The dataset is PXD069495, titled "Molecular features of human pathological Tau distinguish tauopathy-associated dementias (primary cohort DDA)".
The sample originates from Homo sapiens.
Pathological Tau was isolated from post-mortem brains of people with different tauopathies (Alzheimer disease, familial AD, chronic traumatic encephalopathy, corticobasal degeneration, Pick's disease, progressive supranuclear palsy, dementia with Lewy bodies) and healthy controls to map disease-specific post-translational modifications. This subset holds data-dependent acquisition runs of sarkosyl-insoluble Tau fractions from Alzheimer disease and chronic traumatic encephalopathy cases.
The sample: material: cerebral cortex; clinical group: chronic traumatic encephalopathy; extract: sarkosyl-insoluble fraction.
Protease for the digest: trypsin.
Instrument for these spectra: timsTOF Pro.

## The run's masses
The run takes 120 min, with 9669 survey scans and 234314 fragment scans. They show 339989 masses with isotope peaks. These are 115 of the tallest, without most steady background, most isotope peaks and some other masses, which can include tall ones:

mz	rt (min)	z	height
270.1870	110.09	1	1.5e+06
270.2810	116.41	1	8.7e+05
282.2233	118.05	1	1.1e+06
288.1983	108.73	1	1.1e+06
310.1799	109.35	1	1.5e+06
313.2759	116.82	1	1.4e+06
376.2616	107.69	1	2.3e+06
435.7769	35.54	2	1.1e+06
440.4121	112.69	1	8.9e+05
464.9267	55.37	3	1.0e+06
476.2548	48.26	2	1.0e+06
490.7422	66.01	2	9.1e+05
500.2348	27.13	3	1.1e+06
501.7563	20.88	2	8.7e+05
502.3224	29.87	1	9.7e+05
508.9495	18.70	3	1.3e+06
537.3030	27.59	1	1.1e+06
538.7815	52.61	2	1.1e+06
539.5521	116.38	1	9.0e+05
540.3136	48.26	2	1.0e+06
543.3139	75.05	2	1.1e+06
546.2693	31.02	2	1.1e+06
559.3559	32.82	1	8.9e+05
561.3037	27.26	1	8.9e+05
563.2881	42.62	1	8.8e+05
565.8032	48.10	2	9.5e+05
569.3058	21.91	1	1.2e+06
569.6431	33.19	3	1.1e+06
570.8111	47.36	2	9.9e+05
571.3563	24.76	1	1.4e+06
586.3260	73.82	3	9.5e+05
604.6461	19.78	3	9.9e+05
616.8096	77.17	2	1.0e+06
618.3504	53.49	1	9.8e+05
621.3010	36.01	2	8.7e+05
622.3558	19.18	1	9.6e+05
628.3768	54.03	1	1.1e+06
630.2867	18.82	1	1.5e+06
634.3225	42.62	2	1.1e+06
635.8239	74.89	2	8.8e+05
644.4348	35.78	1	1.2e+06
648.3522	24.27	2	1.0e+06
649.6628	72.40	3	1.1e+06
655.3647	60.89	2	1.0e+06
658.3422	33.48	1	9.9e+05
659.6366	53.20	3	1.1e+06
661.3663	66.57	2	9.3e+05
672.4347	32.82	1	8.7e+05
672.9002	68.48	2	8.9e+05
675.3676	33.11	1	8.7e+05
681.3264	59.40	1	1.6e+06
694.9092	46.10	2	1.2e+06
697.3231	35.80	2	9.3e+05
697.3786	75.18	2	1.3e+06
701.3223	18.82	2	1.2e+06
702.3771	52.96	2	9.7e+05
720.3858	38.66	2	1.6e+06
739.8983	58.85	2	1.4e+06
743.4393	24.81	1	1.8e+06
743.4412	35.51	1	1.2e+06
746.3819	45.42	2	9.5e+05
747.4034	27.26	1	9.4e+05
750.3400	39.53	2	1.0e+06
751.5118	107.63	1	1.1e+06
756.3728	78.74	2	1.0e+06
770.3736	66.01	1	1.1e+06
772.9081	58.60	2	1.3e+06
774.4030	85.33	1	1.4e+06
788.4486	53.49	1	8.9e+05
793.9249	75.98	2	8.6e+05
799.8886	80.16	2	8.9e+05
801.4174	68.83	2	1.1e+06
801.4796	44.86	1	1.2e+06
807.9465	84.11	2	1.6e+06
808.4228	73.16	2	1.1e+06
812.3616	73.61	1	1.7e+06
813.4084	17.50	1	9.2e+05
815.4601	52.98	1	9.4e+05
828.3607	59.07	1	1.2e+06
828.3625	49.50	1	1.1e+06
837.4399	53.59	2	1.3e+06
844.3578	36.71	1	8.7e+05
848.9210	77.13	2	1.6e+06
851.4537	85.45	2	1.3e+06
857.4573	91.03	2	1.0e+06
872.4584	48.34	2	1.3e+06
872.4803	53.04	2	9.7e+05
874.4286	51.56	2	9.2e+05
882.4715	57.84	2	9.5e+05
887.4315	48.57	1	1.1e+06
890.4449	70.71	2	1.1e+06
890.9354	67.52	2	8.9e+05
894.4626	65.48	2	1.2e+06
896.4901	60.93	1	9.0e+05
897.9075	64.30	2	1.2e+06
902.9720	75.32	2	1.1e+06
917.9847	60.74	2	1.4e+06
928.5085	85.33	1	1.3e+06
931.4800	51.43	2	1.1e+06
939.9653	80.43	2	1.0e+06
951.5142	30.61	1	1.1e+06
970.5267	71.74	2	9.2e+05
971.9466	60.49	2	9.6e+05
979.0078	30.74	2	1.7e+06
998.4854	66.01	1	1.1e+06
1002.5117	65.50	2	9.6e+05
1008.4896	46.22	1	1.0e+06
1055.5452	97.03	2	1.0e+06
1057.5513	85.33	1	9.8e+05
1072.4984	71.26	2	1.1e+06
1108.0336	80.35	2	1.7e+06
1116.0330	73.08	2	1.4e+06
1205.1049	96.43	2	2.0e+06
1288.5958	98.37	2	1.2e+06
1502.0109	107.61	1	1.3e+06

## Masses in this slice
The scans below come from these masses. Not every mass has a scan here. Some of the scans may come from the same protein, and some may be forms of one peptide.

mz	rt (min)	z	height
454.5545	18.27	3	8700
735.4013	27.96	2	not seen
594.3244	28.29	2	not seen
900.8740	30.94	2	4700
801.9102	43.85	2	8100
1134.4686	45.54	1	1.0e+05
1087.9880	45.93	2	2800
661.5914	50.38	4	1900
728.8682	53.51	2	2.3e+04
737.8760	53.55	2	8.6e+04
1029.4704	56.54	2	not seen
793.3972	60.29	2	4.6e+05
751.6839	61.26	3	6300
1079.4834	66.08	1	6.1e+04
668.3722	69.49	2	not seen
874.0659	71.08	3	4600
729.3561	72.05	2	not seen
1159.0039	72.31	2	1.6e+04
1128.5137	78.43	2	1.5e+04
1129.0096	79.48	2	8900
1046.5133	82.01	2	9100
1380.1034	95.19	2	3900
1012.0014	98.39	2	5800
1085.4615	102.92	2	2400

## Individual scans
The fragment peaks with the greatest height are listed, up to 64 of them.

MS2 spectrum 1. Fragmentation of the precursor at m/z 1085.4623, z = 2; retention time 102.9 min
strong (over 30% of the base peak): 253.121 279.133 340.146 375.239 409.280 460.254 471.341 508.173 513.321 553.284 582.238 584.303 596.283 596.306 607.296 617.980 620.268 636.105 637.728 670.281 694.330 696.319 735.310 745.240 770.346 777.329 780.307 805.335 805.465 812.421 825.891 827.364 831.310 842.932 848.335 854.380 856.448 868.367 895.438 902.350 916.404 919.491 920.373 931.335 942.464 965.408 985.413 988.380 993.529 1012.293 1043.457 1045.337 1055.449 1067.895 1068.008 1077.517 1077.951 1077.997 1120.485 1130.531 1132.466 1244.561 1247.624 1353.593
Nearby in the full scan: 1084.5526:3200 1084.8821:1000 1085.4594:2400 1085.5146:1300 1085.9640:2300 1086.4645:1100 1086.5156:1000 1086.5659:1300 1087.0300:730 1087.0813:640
Candidates:
1. EDDFLNNAMSSLYSGWSSF (prob. 70%)
2. other (prob. 30%)
Protein: ADP-ribosylation factor GTPase-activating protein 1 (ARFGAP1, Q8N6T3), if the peptide is right
Identified fragments: 670.281 y6, 831.310 b7-NH3, 1120.485 y10, 253.121 y2, 620.268 b5, 848.335 b7, 902.350 b8-NH3, 340.146 y3

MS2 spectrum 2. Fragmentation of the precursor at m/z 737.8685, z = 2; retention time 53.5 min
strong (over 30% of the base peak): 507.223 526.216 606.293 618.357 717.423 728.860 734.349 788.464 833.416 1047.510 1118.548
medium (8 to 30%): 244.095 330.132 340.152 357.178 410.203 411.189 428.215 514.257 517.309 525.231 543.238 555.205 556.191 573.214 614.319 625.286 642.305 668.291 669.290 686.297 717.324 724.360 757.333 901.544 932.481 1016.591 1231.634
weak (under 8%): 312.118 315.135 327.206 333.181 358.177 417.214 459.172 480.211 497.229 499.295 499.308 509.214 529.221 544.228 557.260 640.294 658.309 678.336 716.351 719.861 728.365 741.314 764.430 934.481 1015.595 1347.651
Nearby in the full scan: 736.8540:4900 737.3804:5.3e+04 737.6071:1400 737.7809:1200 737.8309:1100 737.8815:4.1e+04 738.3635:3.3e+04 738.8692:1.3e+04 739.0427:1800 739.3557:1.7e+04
Candidates:
1. QDLADVVQVC[Propionamide]EGK (prob. 99%)
Protein: Cytoplasmic dynein 1 heavy chain 1 (DYNC1H1, Q14204)
Identified fragments: 728.860 p-H2O^2+, 833.416 y7, 734.349 y6, 507.223 y4, 1047.510 y9, 526.216 b5-NH3, 1118.548 y10, 606.293 y5, 340.152 b3-NH3, 357.178 b3, 411.189 b4-NH3, 932.481 y8, 717.324 y6-NH3, 543.238 b5, 642.305 b6, 625.286 b6-NH3, 525.231 b5-H2O, 244.095 b2, 1231.634 y11, 724.360 b7-NH3, 410.203 b4-H2O, 614.319 a6, 428.215 b4, 333.181 y3, 417.214 y7^2+, 716.351 y6-H2O

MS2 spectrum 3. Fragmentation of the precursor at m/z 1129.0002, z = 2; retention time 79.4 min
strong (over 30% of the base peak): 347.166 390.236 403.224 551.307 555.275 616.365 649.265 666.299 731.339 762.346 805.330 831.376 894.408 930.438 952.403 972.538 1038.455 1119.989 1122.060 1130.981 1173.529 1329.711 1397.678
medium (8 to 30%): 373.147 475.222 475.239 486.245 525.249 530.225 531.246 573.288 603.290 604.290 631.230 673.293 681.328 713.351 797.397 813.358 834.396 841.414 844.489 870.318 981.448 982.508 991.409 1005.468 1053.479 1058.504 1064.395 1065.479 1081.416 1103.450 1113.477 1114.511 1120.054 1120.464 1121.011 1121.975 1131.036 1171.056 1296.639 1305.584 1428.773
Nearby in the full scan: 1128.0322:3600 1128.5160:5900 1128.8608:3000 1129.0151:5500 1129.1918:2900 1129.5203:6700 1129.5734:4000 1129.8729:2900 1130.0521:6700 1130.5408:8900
Candidates:
1. AFEDWLNDDLGSYQGAQGN[Deamidated]R (prob. 95%)
Protein: ADP-ribosylation factor GTPase-activating protein 1 (ARFGAP1, Q8N6T3)
Identified fragments: 1119.989 p-H2O^2+, 762.346 b6, 731.339 y7, 347.166 y3, 1038.455 y10, 894.408 y8, 649.265 b5, 1120.464 p-NH3^2+, 981.448 y9, 603.290 y6, 991.409 b8, 475.222 y4

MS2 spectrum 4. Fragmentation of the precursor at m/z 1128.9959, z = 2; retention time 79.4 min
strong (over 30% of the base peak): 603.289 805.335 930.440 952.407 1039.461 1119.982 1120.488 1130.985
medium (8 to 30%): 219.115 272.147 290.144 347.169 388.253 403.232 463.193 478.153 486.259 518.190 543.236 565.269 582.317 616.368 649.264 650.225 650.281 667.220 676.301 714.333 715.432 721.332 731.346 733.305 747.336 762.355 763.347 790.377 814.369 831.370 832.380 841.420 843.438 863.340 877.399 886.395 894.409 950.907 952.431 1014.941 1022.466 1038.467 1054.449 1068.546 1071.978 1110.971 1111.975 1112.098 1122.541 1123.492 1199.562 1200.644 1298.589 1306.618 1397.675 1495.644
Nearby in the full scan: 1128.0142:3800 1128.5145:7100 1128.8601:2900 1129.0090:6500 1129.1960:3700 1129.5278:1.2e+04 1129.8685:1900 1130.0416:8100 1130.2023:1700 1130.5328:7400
The same precursor as scan 3 and at about the same time. Shared peaks include scan 3's b5, b6, y3, y6, y7, y8 and y10.
Candidates:
1. AFEDWLNDDLGSYQGAQGN[Deamidated]R (prob. 85%)
2. other (prob. 15%)
Protein: ADP-ribosylation factor GTPase-activating protein 1 (ARFGAP1, Q8N6T3)
Identified fragments: 603.289 y6, 1120.488 p-NH3^2+, 1119.982 p-H2O^2+, 1038.467 y10, 649.264 b5, 762.355 b6, 347.169 y3, 463.193 b4, 894.409 y8, 731.346 y7, 1495.644 y14, 219.115 b2, 290.144 y2

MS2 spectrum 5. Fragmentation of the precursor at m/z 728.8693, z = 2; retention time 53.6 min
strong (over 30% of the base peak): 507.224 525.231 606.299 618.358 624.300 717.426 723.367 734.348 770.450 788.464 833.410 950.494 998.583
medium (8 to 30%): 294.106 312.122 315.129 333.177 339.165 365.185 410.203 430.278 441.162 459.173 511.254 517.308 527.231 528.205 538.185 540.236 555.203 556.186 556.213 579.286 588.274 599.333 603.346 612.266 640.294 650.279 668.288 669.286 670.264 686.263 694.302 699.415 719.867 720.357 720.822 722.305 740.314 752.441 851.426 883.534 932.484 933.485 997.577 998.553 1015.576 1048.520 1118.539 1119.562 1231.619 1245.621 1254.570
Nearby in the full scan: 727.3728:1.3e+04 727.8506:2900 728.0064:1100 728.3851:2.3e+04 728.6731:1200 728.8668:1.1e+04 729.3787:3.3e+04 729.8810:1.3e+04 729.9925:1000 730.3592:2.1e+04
Relative to scan 2, the neutral mass is about 18.00 Da lighter. Shared peaks include scan 2's y3, y4, y5, y6, y7, y8, y10 and y11. Shifted by that mass: that scan's b5 to 525.231, b6 to 624.300.
Candidates:
1. QD[Dehydrated]LADVVQVC[Propionamide]EGK (prob. 85%)
2. other (prob. 15%)
Protein: Cytoplasmic dynein 1 heavy chain 1 (DYNC1H1, Q14204)
Identified fragments: 525.231 b5, 624.300 b6, 734.348 y6, 950.494 b9, 833.410 y7, 507.224 y4, 723.367 b7, 606.299 y5, 851.426 b8, 339.165 b3, 932.484 y8, 410.203 b4, 1118.539 y10, 1231.619 y11, 588.274 y5-H2O, 333.177 y3

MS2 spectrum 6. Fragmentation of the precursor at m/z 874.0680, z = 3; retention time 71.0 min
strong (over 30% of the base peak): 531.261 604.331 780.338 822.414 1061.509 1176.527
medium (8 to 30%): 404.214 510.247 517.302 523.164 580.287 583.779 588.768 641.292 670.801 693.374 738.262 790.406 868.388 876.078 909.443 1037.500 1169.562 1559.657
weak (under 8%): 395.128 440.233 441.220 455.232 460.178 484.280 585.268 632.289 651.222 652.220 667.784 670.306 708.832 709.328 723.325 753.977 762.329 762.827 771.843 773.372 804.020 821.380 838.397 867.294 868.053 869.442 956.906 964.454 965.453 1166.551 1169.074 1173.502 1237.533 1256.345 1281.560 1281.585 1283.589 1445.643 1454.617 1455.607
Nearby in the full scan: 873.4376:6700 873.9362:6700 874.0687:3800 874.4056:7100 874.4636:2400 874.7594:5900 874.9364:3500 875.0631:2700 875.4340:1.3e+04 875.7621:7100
Candidates:
1. FREFLESQEDYDPC[Propionamide]WSLQEK (prob. 99%)
Protein: ADP-ribosylation factor GTPase-activating protein 1 (ARFGAP1, Q8N6T3)
Identified fragments: 1061.509 y8, 531.261 y8^2+, 604.331 y5, 822.414 b6, 780.338 b12^2+, 1176.527 y9, 693.374 b5, 588.768 y9^2+, 641.292 b10^2+, 790.406 y6, 404.214 y3, 1037.500 b8, 523.164 EDYD internal, 580.287 b4, 1559.657 b12, 517.302 y4, 583.779 b9^2+, 510.247 b8-H2O^2+, 868.388 p-NH3^3+, 909.443 b7, 455.232 b7^2+, 965.453 y7 13C, 964.454 y7, 1166.551 b9, 773.372 y6-NH3, 1237.533 b19^2+, 868.053 p-H2O^3+, 670.306 y10^2+, 1454.617 y11, 1281.585 b10, 632.289 b10-H2O^2+

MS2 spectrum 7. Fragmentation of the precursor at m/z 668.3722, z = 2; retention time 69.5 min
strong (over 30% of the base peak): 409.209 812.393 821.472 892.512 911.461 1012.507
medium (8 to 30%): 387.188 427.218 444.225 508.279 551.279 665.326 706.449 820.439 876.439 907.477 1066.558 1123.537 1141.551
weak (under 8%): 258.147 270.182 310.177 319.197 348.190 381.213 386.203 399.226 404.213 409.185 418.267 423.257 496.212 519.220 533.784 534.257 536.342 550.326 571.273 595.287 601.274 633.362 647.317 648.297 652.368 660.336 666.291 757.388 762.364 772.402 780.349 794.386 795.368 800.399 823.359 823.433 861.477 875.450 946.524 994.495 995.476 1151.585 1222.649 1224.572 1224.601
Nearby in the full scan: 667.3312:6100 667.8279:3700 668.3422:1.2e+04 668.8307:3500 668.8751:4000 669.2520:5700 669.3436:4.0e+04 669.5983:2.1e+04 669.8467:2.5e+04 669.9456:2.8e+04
Candidates:
1. LGVC[Propionamide]AN[Deamidated]GLLIYK (prob. 99%)
Protein: Band 4.1-like protein 2 (EPB41L2, O43491)
Identified fragments: 821.472 y7, 892.512 y8, 1066.558 y9, 706.449 y6, 444.225 b4, 310.177 y2, 533.784 y9^2+, 399.226 N[Deamidated]GLL internal, 423.257 y3, 536.342 y4, 1222.649 y11, 270.182 b3, 800.399 b8, 772.402 a8

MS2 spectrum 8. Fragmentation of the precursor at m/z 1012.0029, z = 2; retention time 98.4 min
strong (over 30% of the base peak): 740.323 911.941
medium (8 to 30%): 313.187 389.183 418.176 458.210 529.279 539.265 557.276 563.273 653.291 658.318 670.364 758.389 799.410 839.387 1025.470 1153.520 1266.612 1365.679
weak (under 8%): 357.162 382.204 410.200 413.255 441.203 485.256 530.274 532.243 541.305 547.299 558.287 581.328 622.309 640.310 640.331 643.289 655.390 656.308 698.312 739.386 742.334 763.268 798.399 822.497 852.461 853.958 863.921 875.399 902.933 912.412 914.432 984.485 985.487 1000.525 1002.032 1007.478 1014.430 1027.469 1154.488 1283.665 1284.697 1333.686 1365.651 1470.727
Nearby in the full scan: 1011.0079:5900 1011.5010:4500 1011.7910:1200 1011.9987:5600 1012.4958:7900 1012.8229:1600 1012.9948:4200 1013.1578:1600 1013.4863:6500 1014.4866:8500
Candidates:
1. TVPAGMTVIQWVSDFSER (prob. 99%)
Protein: Cytoplasmic dynein 1 heavy chain 1 (DYNC1H1, Q14204)
Identified fragments: 911.941 y16^2+, 740.323 y6, 1025.470 y8, 1153.520 y9, 839.387 y7, 1266.612 y10, 539.265 b6-H2O, 389.183 GMTV internal, 458.210 PAGMT internal, 658.318 b7, 1365.679 y11, 653.291 y5, 557.276 b6, 529.279 a6, 357.162 PAGM internal, 852.461 b9-H2O, 902.933 y16-H2O^2+, 640.310 b7-H2O, 739.386 b8-H2O, 1283.665 b12

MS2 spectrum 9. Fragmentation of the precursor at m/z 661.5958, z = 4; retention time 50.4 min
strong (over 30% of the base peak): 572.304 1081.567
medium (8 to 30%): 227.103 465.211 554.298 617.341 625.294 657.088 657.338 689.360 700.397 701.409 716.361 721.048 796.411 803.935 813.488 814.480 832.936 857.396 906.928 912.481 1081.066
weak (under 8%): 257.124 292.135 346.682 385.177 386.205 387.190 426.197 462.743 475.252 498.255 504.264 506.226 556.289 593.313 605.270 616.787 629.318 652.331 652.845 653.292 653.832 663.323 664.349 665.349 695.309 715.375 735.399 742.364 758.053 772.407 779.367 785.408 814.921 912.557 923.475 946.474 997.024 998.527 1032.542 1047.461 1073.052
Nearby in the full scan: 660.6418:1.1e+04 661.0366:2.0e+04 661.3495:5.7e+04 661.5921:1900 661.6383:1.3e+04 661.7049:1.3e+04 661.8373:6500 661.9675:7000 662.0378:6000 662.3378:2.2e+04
Candidates:
1. QQPEPASELGHSLNENVLKPAQEK (prob. 90%)
Protein: a variant or close relative of ADP-ribosylation factor GTPase-activating protein 1 (ARFGAP1, Q8N6T3)
Identified fragments: 572.304 y5, 1081.567 y20^2+ 13C, 721.048 y20^3+, 700.397 y6, 813.488 y7, 1081.066 y20^2+, 657.088 p-H2O^4+, 796.411 y22^3+, 657.338 p-NH3^4+, 465.211 b4-H2O, 803.935 y14^2+, 906.928 b17-H2O^2+, 227.103 PE internal, 857.396 b16-H2O^2+, 554.298 y5-H2O, 257.124 b2, 997.024 y18^2+, 475.252 y4, 498.255 PASEL internal, 735.399 y13^2+, 426.197 PAQE internal, 1032.542 y19^2+, 387.190 y3-NH3, 912.557 y8, 386.205 y3-H2O

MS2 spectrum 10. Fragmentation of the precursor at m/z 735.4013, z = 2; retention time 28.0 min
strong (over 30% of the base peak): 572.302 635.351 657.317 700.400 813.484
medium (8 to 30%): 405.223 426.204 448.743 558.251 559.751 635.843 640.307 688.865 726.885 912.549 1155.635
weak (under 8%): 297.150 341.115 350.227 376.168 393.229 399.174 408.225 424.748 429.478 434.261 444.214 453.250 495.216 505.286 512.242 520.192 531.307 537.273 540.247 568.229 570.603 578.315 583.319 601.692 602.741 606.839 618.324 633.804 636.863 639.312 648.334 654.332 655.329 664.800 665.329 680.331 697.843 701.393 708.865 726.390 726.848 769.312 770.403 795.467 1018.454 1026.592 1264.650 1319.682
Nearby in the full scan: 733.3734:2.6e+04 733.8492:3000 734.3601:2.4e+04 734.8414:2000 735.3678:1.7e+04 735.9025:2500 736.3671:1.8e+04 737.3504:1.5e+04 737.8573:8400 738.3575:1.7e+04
Against scan 9, the neutral mass is about 1173.57 Da lighter. Shared peaks include that scan's y5, y6, y7 and y8.
Candidates:
1. SLNENVLKPAQEK (prob. 99%)
Protein: ADP-ribosylation factor GTPase-activating protein 1 (ARFGAP1, Q8N6T3)
Identified fragments: 572.302 y5, 813.484 y7, 635.351 y11^2+, 657.317 b6, 700.400 y6, 1155.635 y10, 558.251 b5, 726.885 p-NH3^2+, 426.204 b4-H2O, 912.549 y8, 1026.592 y9, 540.247 b5-H2O, 639.312 b6-H2O, 444.214 b4, 578.315 y10^2+, 770.403 b7, 505.286 y9-NH3^2+, 726.390 p-H2O^2+, 795.467 y7-H2O

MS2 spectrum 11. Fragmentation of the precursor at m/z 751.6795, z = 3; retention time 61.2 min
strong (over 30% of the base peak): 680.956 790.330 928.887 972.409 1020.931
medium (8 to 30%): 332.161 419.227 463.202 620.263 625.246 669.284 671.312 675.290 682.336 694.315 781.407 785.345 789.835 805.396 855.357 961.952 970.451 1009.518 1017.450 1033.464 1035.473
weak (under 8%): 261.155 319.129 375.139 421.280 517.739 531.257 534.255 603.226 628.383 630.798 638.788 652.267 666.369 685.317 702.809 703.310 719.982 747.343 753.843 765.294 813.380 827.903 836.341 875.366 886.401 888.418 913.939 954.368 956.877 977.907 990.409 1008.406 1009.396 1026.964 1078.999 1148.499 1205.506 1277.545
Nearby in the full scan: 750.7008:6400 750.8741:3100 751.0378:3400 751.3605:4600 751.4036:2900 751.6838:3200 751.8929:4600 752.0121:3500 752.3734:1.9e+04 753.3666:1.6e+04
Candidates:
1. VIPSFMC[Propionamide]QAGDFTNHN[Deamidated]GTGGK (prob. 98%)
Protein: Peptidyl-prolyl cis-trans isomerase F, mitochondrial (PPIF, P30405)
Identified fragments: 680.956 y19^3+, 1020.931 y19^2+, 972.409 y18^2+, 928.887 y17^2+, 785.345 y8, 332.161 PSF internal, 671.312 y7, 789.835 y15^2+, 463.202 PSFM internal, 1033.464 y10, 855.357 y16^2+, 419.227 y5, 1148.499 y11, 886.401 y9, 638.788 y13^2+, 1205.506 y12, 261.155 y3, 534.255 y6, 703.310 y14^2+ 13C, 702.809 y14^2+

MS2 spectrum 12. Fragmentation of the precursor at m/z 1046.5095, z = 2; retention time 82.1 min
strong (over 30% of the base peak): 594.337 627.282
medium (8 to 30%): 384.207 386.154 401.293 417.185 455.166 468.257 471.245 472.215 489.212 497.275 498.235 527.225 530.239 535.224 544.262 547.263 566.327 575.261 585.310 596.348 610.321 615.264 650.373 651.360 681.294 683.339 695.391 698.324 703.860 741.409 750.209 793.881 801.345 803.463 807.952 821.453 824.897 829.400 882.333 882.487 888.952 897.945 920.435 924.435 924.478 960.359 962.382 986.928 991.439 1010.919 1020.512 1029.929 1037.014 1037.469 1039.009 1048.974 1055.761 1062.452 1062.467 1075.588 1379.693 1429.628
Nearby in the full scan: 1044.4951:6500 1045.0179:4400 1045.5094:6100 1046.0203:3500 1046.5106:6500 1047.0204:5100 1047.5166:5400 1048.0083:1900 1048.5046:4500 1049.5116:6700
Candidates:
1. [Glu->pyro-Glu]-EWSLESSPAQNWTPPQPR (prob. 35%)
2. other (prob. 65%)
Protein: ADP-ribosylation factor GTPase-activating protein 1 (ARFGAP1, Q8N6T3), if the peptide is right
Identified fragments: 594.337 y5, 627.282 b5, 498.235 b4, 497.275 y4, 530.239 QNWT internal, 695.391 y6, 801.345 b7, 888.952 y16-H2O^2+, 698.324 PAQNWT internal, 897.945 y16^2+

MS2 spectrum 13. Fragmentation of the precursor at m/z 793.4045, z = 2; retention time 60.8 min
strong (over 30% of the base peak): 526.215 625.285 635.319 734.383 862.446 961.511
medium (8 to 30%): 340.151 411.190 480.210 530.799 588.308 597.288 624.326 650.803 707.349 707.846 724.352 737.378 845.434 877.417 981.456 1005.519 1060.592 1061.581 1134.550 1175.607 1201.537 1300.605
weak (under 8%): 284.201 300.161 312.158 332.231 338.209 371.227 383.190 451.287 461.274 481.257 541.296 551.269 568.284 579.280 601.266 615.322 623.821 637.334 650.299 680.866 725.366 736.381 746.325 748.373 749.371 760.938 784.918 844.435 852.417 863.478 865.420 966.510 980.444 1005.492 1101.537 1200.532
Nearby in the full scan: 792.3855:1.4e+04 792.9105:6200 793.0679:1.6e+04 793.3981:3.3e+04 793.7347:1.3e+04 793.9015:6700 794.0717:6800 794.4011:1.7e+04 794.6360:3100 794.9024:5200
Candidates:
1. [Gln->pyro-Glu]-QDLADVVQVC[Propionamide]EGKK (prob. 99%)
Protein: Cytoplasmic dynein 1 heavy chain 1 (DYNC1H1, Q14204)
Identified fragments: 526.215 b5, 862.446 y7, 961.511 y8, 625.285 b6, 635.319 y5, 734.383 y6, 411.190 b4, 724.352 b7, 340.151 b3, 1175.607 y10, 588.308 y10^2+, 597.288 a6, 530.799 y9^2+, 1060.592 y9, 845.434 y7-NH3, 844.435 y7-H2O, 383.190 a4, 332.231 y3, 852.417 b8, 461.274 y4, 481.257 y8^2+, 623.821 y11^2+, 615.322 y11-NH3^2+, 312.158 a3
Likely interfering peptide: AVLVGYDEHFSFAK (2+, m/z 791.91): 736.381 y6, 865.420 y7, 980.444 y8, 1200.532 y10

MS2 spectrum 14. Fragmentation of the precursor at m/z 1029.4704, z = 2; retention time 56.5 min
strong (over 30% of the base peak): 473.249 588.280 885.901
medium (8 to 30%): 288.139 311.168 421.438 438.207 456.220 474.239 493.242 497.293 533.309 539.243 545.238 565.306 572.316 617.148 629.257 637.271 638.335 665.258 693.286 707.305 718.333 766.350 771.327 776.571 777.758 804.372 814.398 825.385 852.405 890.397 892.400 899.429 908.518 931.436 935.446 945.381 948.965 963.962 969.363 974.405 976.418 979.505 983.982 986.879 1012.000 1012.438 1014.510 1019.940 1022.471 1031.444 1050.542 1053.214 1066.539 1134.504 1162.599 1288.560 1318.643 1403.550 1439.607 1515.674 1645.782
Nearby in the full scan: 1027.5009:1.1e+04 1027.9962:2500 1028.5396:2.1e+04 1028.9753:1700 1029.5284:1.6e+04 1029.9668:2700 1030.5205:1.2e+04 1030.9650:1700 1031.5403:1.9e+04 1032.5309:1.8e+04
Candidates:
1. C[Propionamide]IPASLDAYYSSQDPNSR (prob. 90%)
Protein: Neuronal vesicle trafficking-associated protein 2 (NSG2, Q9Y328)
Identified fragments: 885.901 y16^2+, 473.249 y4, 588.280 y5, 890.397 y8, 288.139 b2, 1515.674 y13, 638.335 b6-H2O, 693.286 y12-NH3^2+

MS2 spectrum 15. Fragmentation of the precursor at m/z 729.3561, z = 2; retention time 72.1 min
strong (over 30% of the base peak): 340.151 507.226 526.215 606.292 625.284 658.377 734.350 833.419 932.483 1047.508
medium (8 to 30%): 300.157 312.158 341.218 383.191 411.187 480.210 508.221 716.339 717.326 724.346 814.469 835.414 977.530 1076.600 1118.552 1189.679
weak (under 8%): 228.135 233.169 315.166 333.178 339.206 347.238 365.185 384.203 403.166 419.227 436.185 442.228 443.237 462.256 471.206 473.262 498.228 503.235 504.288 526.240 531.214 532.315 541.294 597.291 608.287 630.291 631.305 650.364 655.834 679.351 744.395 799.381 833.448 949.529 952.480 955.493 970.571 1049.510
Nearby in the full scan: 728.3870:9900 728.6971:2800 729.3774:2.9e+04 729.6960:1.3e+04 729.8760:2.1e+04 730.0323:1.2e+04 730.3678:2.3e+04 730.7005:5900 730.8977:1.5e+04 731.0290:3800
Compared with scan 2, the neutral mass is about 17.02 Da lighter. The peaks in common include that scan's y3, y4, y5, y6, y7, y8, y9 and y10. Shifted by that mass: that scan's b3 to 340.151, b4 to 411.187, b5 to 526.215, b6 to 625.284.
Candidates:
1. [Gln->pyro-Glu]-QDLADVVQVC[Propionamide]EGK (prob. 99%)
Protein: Cytoplasmic dynein 1 heavy chain 1 (DYNC1H1, Q14204)
Identified fragments: 526.215 b5, 833.419 y7, 734.350 y6, 507.226 y4, 625.284 b6, 606.292 y5, 1047.508 y9, 340.151 b3, 932.483 y8, 411.187 b4, 312.158 a3, 717.326 y6-NH3, 300.157 DLA internal, 724.346 b7, 383.191 a4, 716.339 y6-H2O, 1118.552 y10, 333.178 y3, 228.135 VQ internal, 597.291 a6, 442.228 DVVQ internal, 315.166 y3-H2O, 403.166 VC[Propionamide]E internal

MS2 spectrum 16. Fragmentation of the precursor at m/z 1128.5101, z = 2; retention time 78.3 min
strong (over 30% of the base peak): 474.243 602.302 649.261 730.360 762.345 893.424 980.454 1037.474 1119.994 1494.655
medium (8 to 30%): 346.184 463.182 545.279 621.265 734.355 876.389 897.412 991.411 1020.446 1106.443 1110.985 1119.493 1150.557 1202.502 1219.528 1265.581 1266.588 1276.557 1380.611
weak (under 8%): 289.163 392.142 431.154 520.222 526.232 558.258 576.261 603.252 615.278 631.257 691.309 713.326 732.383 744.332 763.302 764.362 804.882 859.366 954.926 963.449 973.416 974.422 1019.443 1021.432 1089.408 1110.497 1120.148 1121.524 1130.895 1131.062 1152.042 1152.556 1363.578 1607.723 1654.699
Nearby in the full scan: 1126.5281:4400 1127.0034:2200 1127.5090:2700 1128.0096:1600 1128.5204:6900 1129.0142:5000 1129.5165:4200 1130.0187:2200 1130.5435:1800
Relative to scan 4, this peptide measures about 0.97 Da lighter. The peaks in common include scan 4's b4, b5 and b6. Shifted by that mass: that scan's y7 to 730.360, y8 to 893.424, y10 to 1037.474, y14 to 1494.655.
Candidates:
1. AFEDWLNDDLGSYQGAQGNR (prob. 99%)
Protein: ADP-ribosylation factor GTPase-activating protein 1 (ARFGAP1, Q8N6T3)
Identified fragments: 602.302 y6, 730.360 y7, 1037.474 y10, 649.261 b5, 762.345 b6, 474.243 y4, 1119.994 p-NH3^2+, 1494.655 y14, 893.424 y8, 980.454 y9, 621.265 a5, 346.184 y3, 1106.443 b9, 1219.528 b10, 876.389 b7, 1119.493 p-H2O^2+, 545.279 y5, 1150.557 y11, 1020.446 y10-NH3, 1380.611 y13, 991.411 b8, 1266.588 y12 13C, 734.355 a6, 1276.557 b11, 1202.502 b10-NH3, 1265.581 y12, 897.412 y16^2+, 463.182 b4, 1607.723 y15, 954.926 y17^2+, 1089.408 b9-NH3, 1363.578 b12, 631.257 b5-H2O, 1654.699 b14, 1019.443 y18^2+, 859.366 b7-NH3, 392.142 FED internal, 713.326 y7-NH3, 744.332 b6-H2O, 431.154 EDW internal, 289.163 y2

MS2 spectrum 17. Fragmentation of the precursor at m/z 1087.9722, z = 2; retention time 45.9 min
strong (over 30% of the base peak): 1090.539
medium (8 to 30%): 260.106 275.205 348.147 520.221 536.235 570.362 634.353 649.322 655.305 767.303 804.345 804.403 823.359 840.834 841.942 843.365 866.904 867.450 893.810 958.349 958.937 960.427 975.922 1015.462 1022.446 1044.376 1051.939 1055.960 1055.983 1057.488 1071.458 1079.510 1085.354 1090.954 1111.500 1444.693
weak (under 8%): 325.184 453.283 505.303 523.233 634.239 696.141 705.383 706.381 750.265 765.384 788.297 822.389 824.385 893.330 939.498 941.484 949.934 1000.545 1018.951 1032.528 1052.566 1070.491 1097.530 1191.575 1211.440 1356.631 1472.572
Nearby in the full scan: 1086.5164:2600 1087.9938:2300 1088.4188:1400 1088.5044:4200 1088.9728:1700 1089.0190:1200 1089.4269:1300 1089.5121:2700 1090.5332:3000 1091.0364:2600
Candidates:
1. MQM[Oxidation]LEDEDDLAYAETEKK (prob. 90%)
Protein: Cytoplasmic dynein 1 heavy chain 1 (DYNC1H1, Q14204)
Identified fragments: 1055.983 p-CH4SO^2+, 634.353 y5, 275.205 y2, 520.221 b4, 260.106 b2, 1022.446 y17^2+, 705.383 y6, 505.303 y4, 893.330 b7, 1052.566 y9
Likely interfering peptide: KYEDIC[Propionamide]PSTHNMDVPNIK (2+, m/z 1088.02): 536.235 b4, 570.362 y5, 649.322 b5, 823.359 b6

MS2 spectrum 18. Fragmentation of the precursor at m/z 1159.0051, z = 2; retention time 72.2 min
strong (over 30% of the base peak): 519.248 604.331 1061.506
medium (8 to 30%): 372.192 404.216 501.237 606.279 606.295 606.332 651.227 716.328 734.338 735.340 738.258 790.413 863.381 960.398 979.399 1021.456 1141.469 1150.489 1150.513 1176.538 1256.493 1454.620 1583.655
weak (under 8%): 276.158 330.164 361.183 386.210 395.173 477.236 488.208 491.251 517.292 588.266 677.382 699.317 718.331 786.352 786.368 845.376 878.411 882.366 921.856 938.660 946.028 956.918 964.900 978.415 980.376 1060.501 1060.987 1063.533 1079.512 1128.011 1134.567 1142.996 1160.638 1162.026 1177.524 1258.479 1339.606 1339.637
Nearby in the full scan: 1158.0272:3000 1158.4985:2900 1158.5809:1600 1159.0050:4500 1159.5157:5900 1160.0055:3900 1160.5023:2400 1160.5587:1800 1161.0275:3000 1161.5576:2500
Against scan 6, the neutral mass is about 303.19 Da lighter. Recurring here: scan 6's y3, y4, y5, y6, y8, y9 and y11. Shifted by that mass: that scan's b9 to 863.381 (b7 here), b10 to 978.415 (b8 here), b12 to 1256.493 (b10 here).
Candidates:
1. EFLESQEDYDPC[Propionamide]WSLQEK (prob. 99%)
Protein: ADP-ribosylation factor GTPase-activating protein 1 (ARFGAP1, Q8N6T3)
Identified fragments: 1061.506 y8, 604.331 y5, 519.248 b4, 1256.493 b10, 790.413 y6, 1141.469 b9, 1176.538 y9, 716.328 b6-H2O, 863.381 b7, 734.338 b6, 606.279 b5, 501.237 b4-H2O, 372.192 b3-H2O, 960.398 b8-H2O, 1583.655 y12, 1150.489 p-NH3^2+, 404.216 y3, 1454.620 y11, 588.266 b5-H2O, 978.415 b8, 477.236 FLES internal, 845.376 b7-H2O, 491.251 a4, 276.158 y2, 786.368 PC[Propionamide]WSLQ internal, 330.164 LES internal, 517.292 y4, 1339.606 y10, 386.210 y3-H2O

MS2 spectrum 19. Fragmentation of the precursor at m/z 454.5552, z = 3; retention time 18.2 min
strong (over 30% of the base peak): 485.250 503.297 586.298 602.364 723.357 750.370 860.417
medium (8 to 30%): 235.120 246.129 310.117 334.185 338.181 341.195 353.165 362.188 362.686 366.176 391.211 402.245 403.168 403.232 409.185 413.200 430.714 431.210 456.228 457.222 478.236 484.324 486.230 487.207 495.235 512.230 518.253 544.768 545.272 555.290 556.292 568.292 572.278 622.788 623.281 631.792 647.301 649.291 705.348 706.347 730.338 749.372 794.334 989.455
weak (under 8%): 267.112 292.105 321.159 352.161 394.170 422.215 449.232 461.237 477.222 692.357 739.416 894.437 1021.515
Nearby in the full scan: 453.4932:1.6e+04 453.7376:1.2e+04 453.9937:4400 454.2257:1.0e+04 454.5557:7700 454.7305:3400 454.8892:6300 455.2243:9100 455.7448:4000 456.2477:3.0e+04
Candidates:
1. VC[Propionamide]VEHHTFYR (prob. 99%)
Protein: Band 4.1-like protein 2 (EPB41L2, O43491)
Identified fragments: 723.357 y5, 586.298 y4, 860.417 y6, 485.250 y3, 631.792 y9^2+, 989.455 y7, 705.348 y5-H2O, 545.272 y8^2+ 13C, 544.768 y8^2+, 623.281 y9-NH3^2+, 486.230 y7-H2O^2+, 622.788 y9-H2O^2+, 338.181 y2, 366.176 VEH internal, 362.188 y5^2+, 495.235 y7^2+, 430.714 y6^2+, 568.292 y4-H2O, 246.129 a2, 321.159 y2-NH3

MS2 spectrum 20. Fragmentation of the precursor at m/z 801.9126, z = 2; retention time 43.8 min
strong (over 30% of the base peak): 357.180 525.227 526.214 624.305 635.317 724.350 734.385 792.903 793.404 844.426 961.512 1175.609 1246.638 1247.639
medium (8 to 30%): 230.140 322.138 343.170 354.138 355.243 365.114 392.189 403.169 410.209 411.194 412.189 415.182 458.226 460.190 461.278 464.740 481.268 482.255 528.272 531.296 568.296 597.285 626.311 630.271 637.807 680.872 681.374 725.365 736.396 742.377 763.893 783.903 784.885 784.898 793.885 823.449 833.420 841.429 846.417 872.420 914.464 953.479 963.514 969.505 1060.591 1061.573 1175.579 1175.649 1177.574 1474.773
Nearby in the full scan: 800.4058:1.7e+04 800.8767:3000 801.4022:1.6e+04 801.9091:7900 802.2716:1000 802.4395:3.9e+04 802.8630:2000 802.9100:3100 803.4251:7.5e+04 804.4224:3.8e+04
Against scan 13, the neutral mass is about 17.02 Da heavier. Shared peaks include that scan's y4, y5, y6, y8, y8^2+, y9 and y10.
Candidates:
1. QDLADVVQVC[Propionamide]EGKK (prob. 99%)
Protein: Cytoplasmic dynein 1 heavy chain 1 (DYNC1H1, Q14204)
Identified fragments: 635.317 y5, 793.404 p-NH3^2+, 961.512 y8, 792.903 p-H2O^2+, 1175.609 y10, 624.305 b6-H2O, 526.214 b5-NH3, 357.180 b3, 844.426 y7-H2O, 724.350 b7-NH3, 525.227 b5-H2O, 734.385 y6, 1247.639 y11 13C, 1246.638 y11, 410.209 b4-H2O, 1060.591 y9, 1474.773 y13, 461.278 y4, 415.182 DLAD internal, 460.190 VC[Propionamide]EG internal, 481.268 y8^2+, 411.194 b4-NH3, 403.169 VC[Propionamide]E internal

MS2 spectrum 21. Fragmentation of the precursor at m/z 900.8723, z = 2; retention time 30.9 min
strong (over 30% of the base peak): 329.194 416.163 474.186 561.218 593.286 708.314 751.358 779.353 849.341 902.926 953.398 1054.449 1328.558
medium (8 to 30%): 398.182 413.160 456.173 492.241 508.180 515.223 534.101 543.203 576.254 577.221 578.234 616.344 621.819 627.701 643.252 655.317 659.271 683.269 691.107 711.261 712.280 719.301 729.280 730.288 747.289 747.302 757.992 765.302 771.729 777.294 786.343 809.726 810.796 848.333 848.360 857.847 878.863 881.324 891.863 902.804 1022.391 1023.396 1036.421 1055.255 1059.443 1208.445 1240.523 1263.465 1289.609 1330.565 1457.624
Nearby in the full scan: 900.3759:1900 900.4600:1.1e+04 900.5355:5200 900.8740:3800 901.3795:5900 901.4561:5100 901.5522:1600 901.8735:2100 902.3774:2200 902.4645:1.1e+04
Candidates:
1. SPSSDSWTC[Propionamide]ADTSTER (prob. 98%)
Protein: ADP-ribosylation factor GTPase-activating protein 1 (ARFGAP1, Q8N6T3)
Identified fragments: 474.186 b5, 1054.449 y9, 953.398 y8, 779.353 y7, 593.286 y5, 708.314 y6, 561.218 b6, 891.863 p-H2O^2+, 492.241 y4, 848.333 b8, 543.203 b6-H2O, 719.301 a7, 848.360 y15-H2O^2+, 729.280 b7-H2O, 456.173 b5-H2O, 576.254 y5-NH3, 1208.445 b11, 747.289 b7, 1240.523 y10, 1022.391 b9, 1036.421 y9-H2O, 765.302 y13^2+

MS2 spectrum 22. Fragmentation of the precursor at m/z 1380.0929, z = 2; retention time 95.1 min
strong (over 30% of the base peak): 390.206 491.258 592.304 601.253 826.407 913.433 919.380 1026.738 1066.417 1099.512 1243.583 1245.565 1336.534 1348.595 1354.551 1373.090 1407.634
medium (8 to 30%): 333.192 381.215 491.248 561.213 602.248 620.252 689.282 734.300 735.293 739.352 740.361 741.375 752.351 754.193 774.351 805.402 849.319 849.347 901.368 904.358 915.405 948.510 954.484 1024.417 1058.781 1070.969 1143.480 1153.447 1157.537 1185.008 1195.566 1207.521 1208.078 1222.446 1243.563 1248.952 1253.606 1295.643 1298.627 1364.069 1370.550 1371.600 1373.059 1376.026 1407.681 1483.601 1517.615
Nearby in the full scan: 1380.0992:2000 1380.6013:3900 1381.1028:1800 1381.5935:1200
Candidates:
1. EDDFLNNAM[Oxidation]SSLYSGWSSFTTGASR (prob. 99%)
Protein: ADP-ribosylation factor GTPase-activating protein 1 (ARFGAP1, Q8N6T3)
Identified fragments: 913.433 y9, 592.304 y6, 390.206 y4, 1066.417 b9, 826.407 y8, 1099.512 y10, 491.258 y5, 1336.534 b12-NH3, 919.380 b8, 901.368 b8-H2O, 1371.600 p-NH3^2+, 602.248 b5-H2O, 333.192 y3, 1243.563 y12, 620.252 b5, 734.300 b6, 1153.447 b10

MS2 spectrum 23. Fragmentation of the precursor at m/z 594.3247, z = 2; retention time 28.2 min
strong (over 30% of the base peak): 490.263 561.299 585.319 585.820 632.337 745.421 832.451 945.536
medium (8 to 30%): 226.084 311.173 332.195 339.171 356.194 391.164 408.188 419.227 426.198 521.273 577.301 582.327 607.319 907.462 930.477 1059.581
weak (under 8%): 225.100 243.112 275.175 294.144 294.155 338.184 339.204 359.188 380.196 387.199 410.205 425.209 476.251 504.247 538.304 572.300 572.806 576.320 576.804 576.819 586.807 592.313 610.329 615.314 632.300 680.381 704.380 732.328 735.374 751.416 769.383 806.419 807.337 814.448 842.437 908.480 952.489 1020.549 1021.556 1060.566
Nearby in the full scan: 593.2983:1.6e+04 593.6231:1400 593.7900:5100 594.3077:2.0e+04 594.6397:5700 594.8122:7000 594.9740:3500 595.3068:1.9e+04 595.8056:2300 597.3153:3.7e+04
Candidates:
1. QNISLAAASGGAK (prob. 99%)
Protein: Cytoplasmic dynein 1 heavy chain 1 (DYNC1H1, Q14204)
Identified fragments: 632.337 y8, 832.451 y10, 561.299 y7, 585.820 p-H2O^2+ 13C, 745.421 y9, 585.319 p-H2O^2+, 490.263 y6, 945.536 y11, 426.198 b4-NH3, 419.227 y5, 339.171 b3-NH3, 356.194 b3, 332.195 y4, 226.084 b2-NH3, 1059.581 y12, 225.100 b2-H2O, 338.184 b3-H2O, 814.448 y10-H2O, 538.304 b5-H2O, 275.175 y3, 425.209 b4-H2O, 751.416 b8-H2O, 680.381 b7-H2O, 243.112 b2, 615.314 y8-NH3, 610.329 b6-NH3, 952.489 b11-H2O

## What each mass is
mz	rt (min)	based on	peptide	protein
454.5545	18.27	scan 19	VC[Propionamide]VEHHTFYR	EPB41L2
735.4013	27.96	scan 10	SLNENVLKPAQEK	ARFGAP1
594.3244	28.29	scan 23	QNISLAAASGGAK	DYNC1H1
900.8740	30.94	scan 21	SPSSDSWTC[Propionamide]ADTSTER	ARFGAP1
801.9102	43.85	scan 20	QDLADVVQVC[Propionamide]EGKK	DYNC1H1
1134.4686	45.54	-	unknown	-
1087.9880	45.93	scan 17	MQM[Oxidation]LEDEDDLAYAETEKK	DYNC1H1
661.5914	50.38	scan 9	QQPEPASELGHSLNENVLKPAQEK	a variant or close relative of ARFGAP1
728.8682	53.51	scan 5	QD[Dehydrated]LADVVQVC[Propionamide]EGK	DYNC1H1
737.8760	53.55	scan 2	QDLADVVQVC[Propionamide]EGK	DYNC1H1
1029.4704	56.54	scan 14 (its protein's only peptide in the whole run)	C[Propionamide]IPASLDAYYSSQDPNSR	NSG2 (rests on one peptide)
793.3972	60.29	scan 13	[Gln->pyro-Glu]-QDLADVVQVC[Propionamide]EGKK	DYNC1H1
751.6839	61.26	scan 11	VIPSFMC[Propionamide]QAGDFTNHN[Deamidated]GTGGK	PPIF
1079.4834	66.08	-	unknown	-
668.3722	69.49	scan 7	LGVC[Propionamide]AN[Deamidated]GLLIYK	EPB41L2
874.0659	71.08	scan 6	FREFLESQEDYDPC[Propionamide]WSLQEK	ARFGAP1
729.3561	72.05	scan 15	[Gln->pyro-Glu]-QDLADVVQVC[Propionamide]EGK	DYNC1H1
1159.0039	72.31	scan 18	EFLESQEDYDPC[Propionamide]WSLQEK	ARFGAP1
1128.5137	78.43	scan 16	AFEDWLNDDLGSYQGAQGNR	ARFGAP1
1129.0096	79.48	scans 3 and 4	AFEDWLNDDLGSYQGAQGN[Deamidated]R	ARFGAP1
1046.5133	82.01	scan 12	[Glu->pyro-Glu]-EWSLESSPAQNWTPPQPR (only a guess)	ARFGAP1, if the peptide is right
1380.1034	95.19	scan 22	EDDFLNNAM[Oxidation]SSLYSGWSSFTTGASR	ARFGAP1
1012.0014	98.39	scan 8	TVPAGMTVIQWVSDFSER	DYNC1H1
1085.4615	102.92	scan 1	EDDFLNNAMSSLYSGWSSF (uncertain)	ARFGAP1, if the peptide is right

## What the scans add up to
- Scans 2, 5, 8, 13, 15, 17, 20 and 23: 5 peptides of Cytoplasmic dynein 1 heavy chain 1 (DYNC1H1, Q14204). These scans cover residues 4346-4363, 4429-4442, 4468-4485 and 4490-4502 of its 4646 residues.
- Scans 3, 4, 6, 9, 10, 16, 18, 21 and 22: 7 peptides of ADP-ribosylation factor GTPase-activating protein 1 (ARFGAP1, Q8N6T3) or of its close relatives. Scans 1 and 12 may belong here too.
- Scans 7 and 19: 2 peptides of Band 4.1-like protein 2 (EPB41L2, O43491). These scans cover residues 421-432 and 487-496 of its 1005 residues.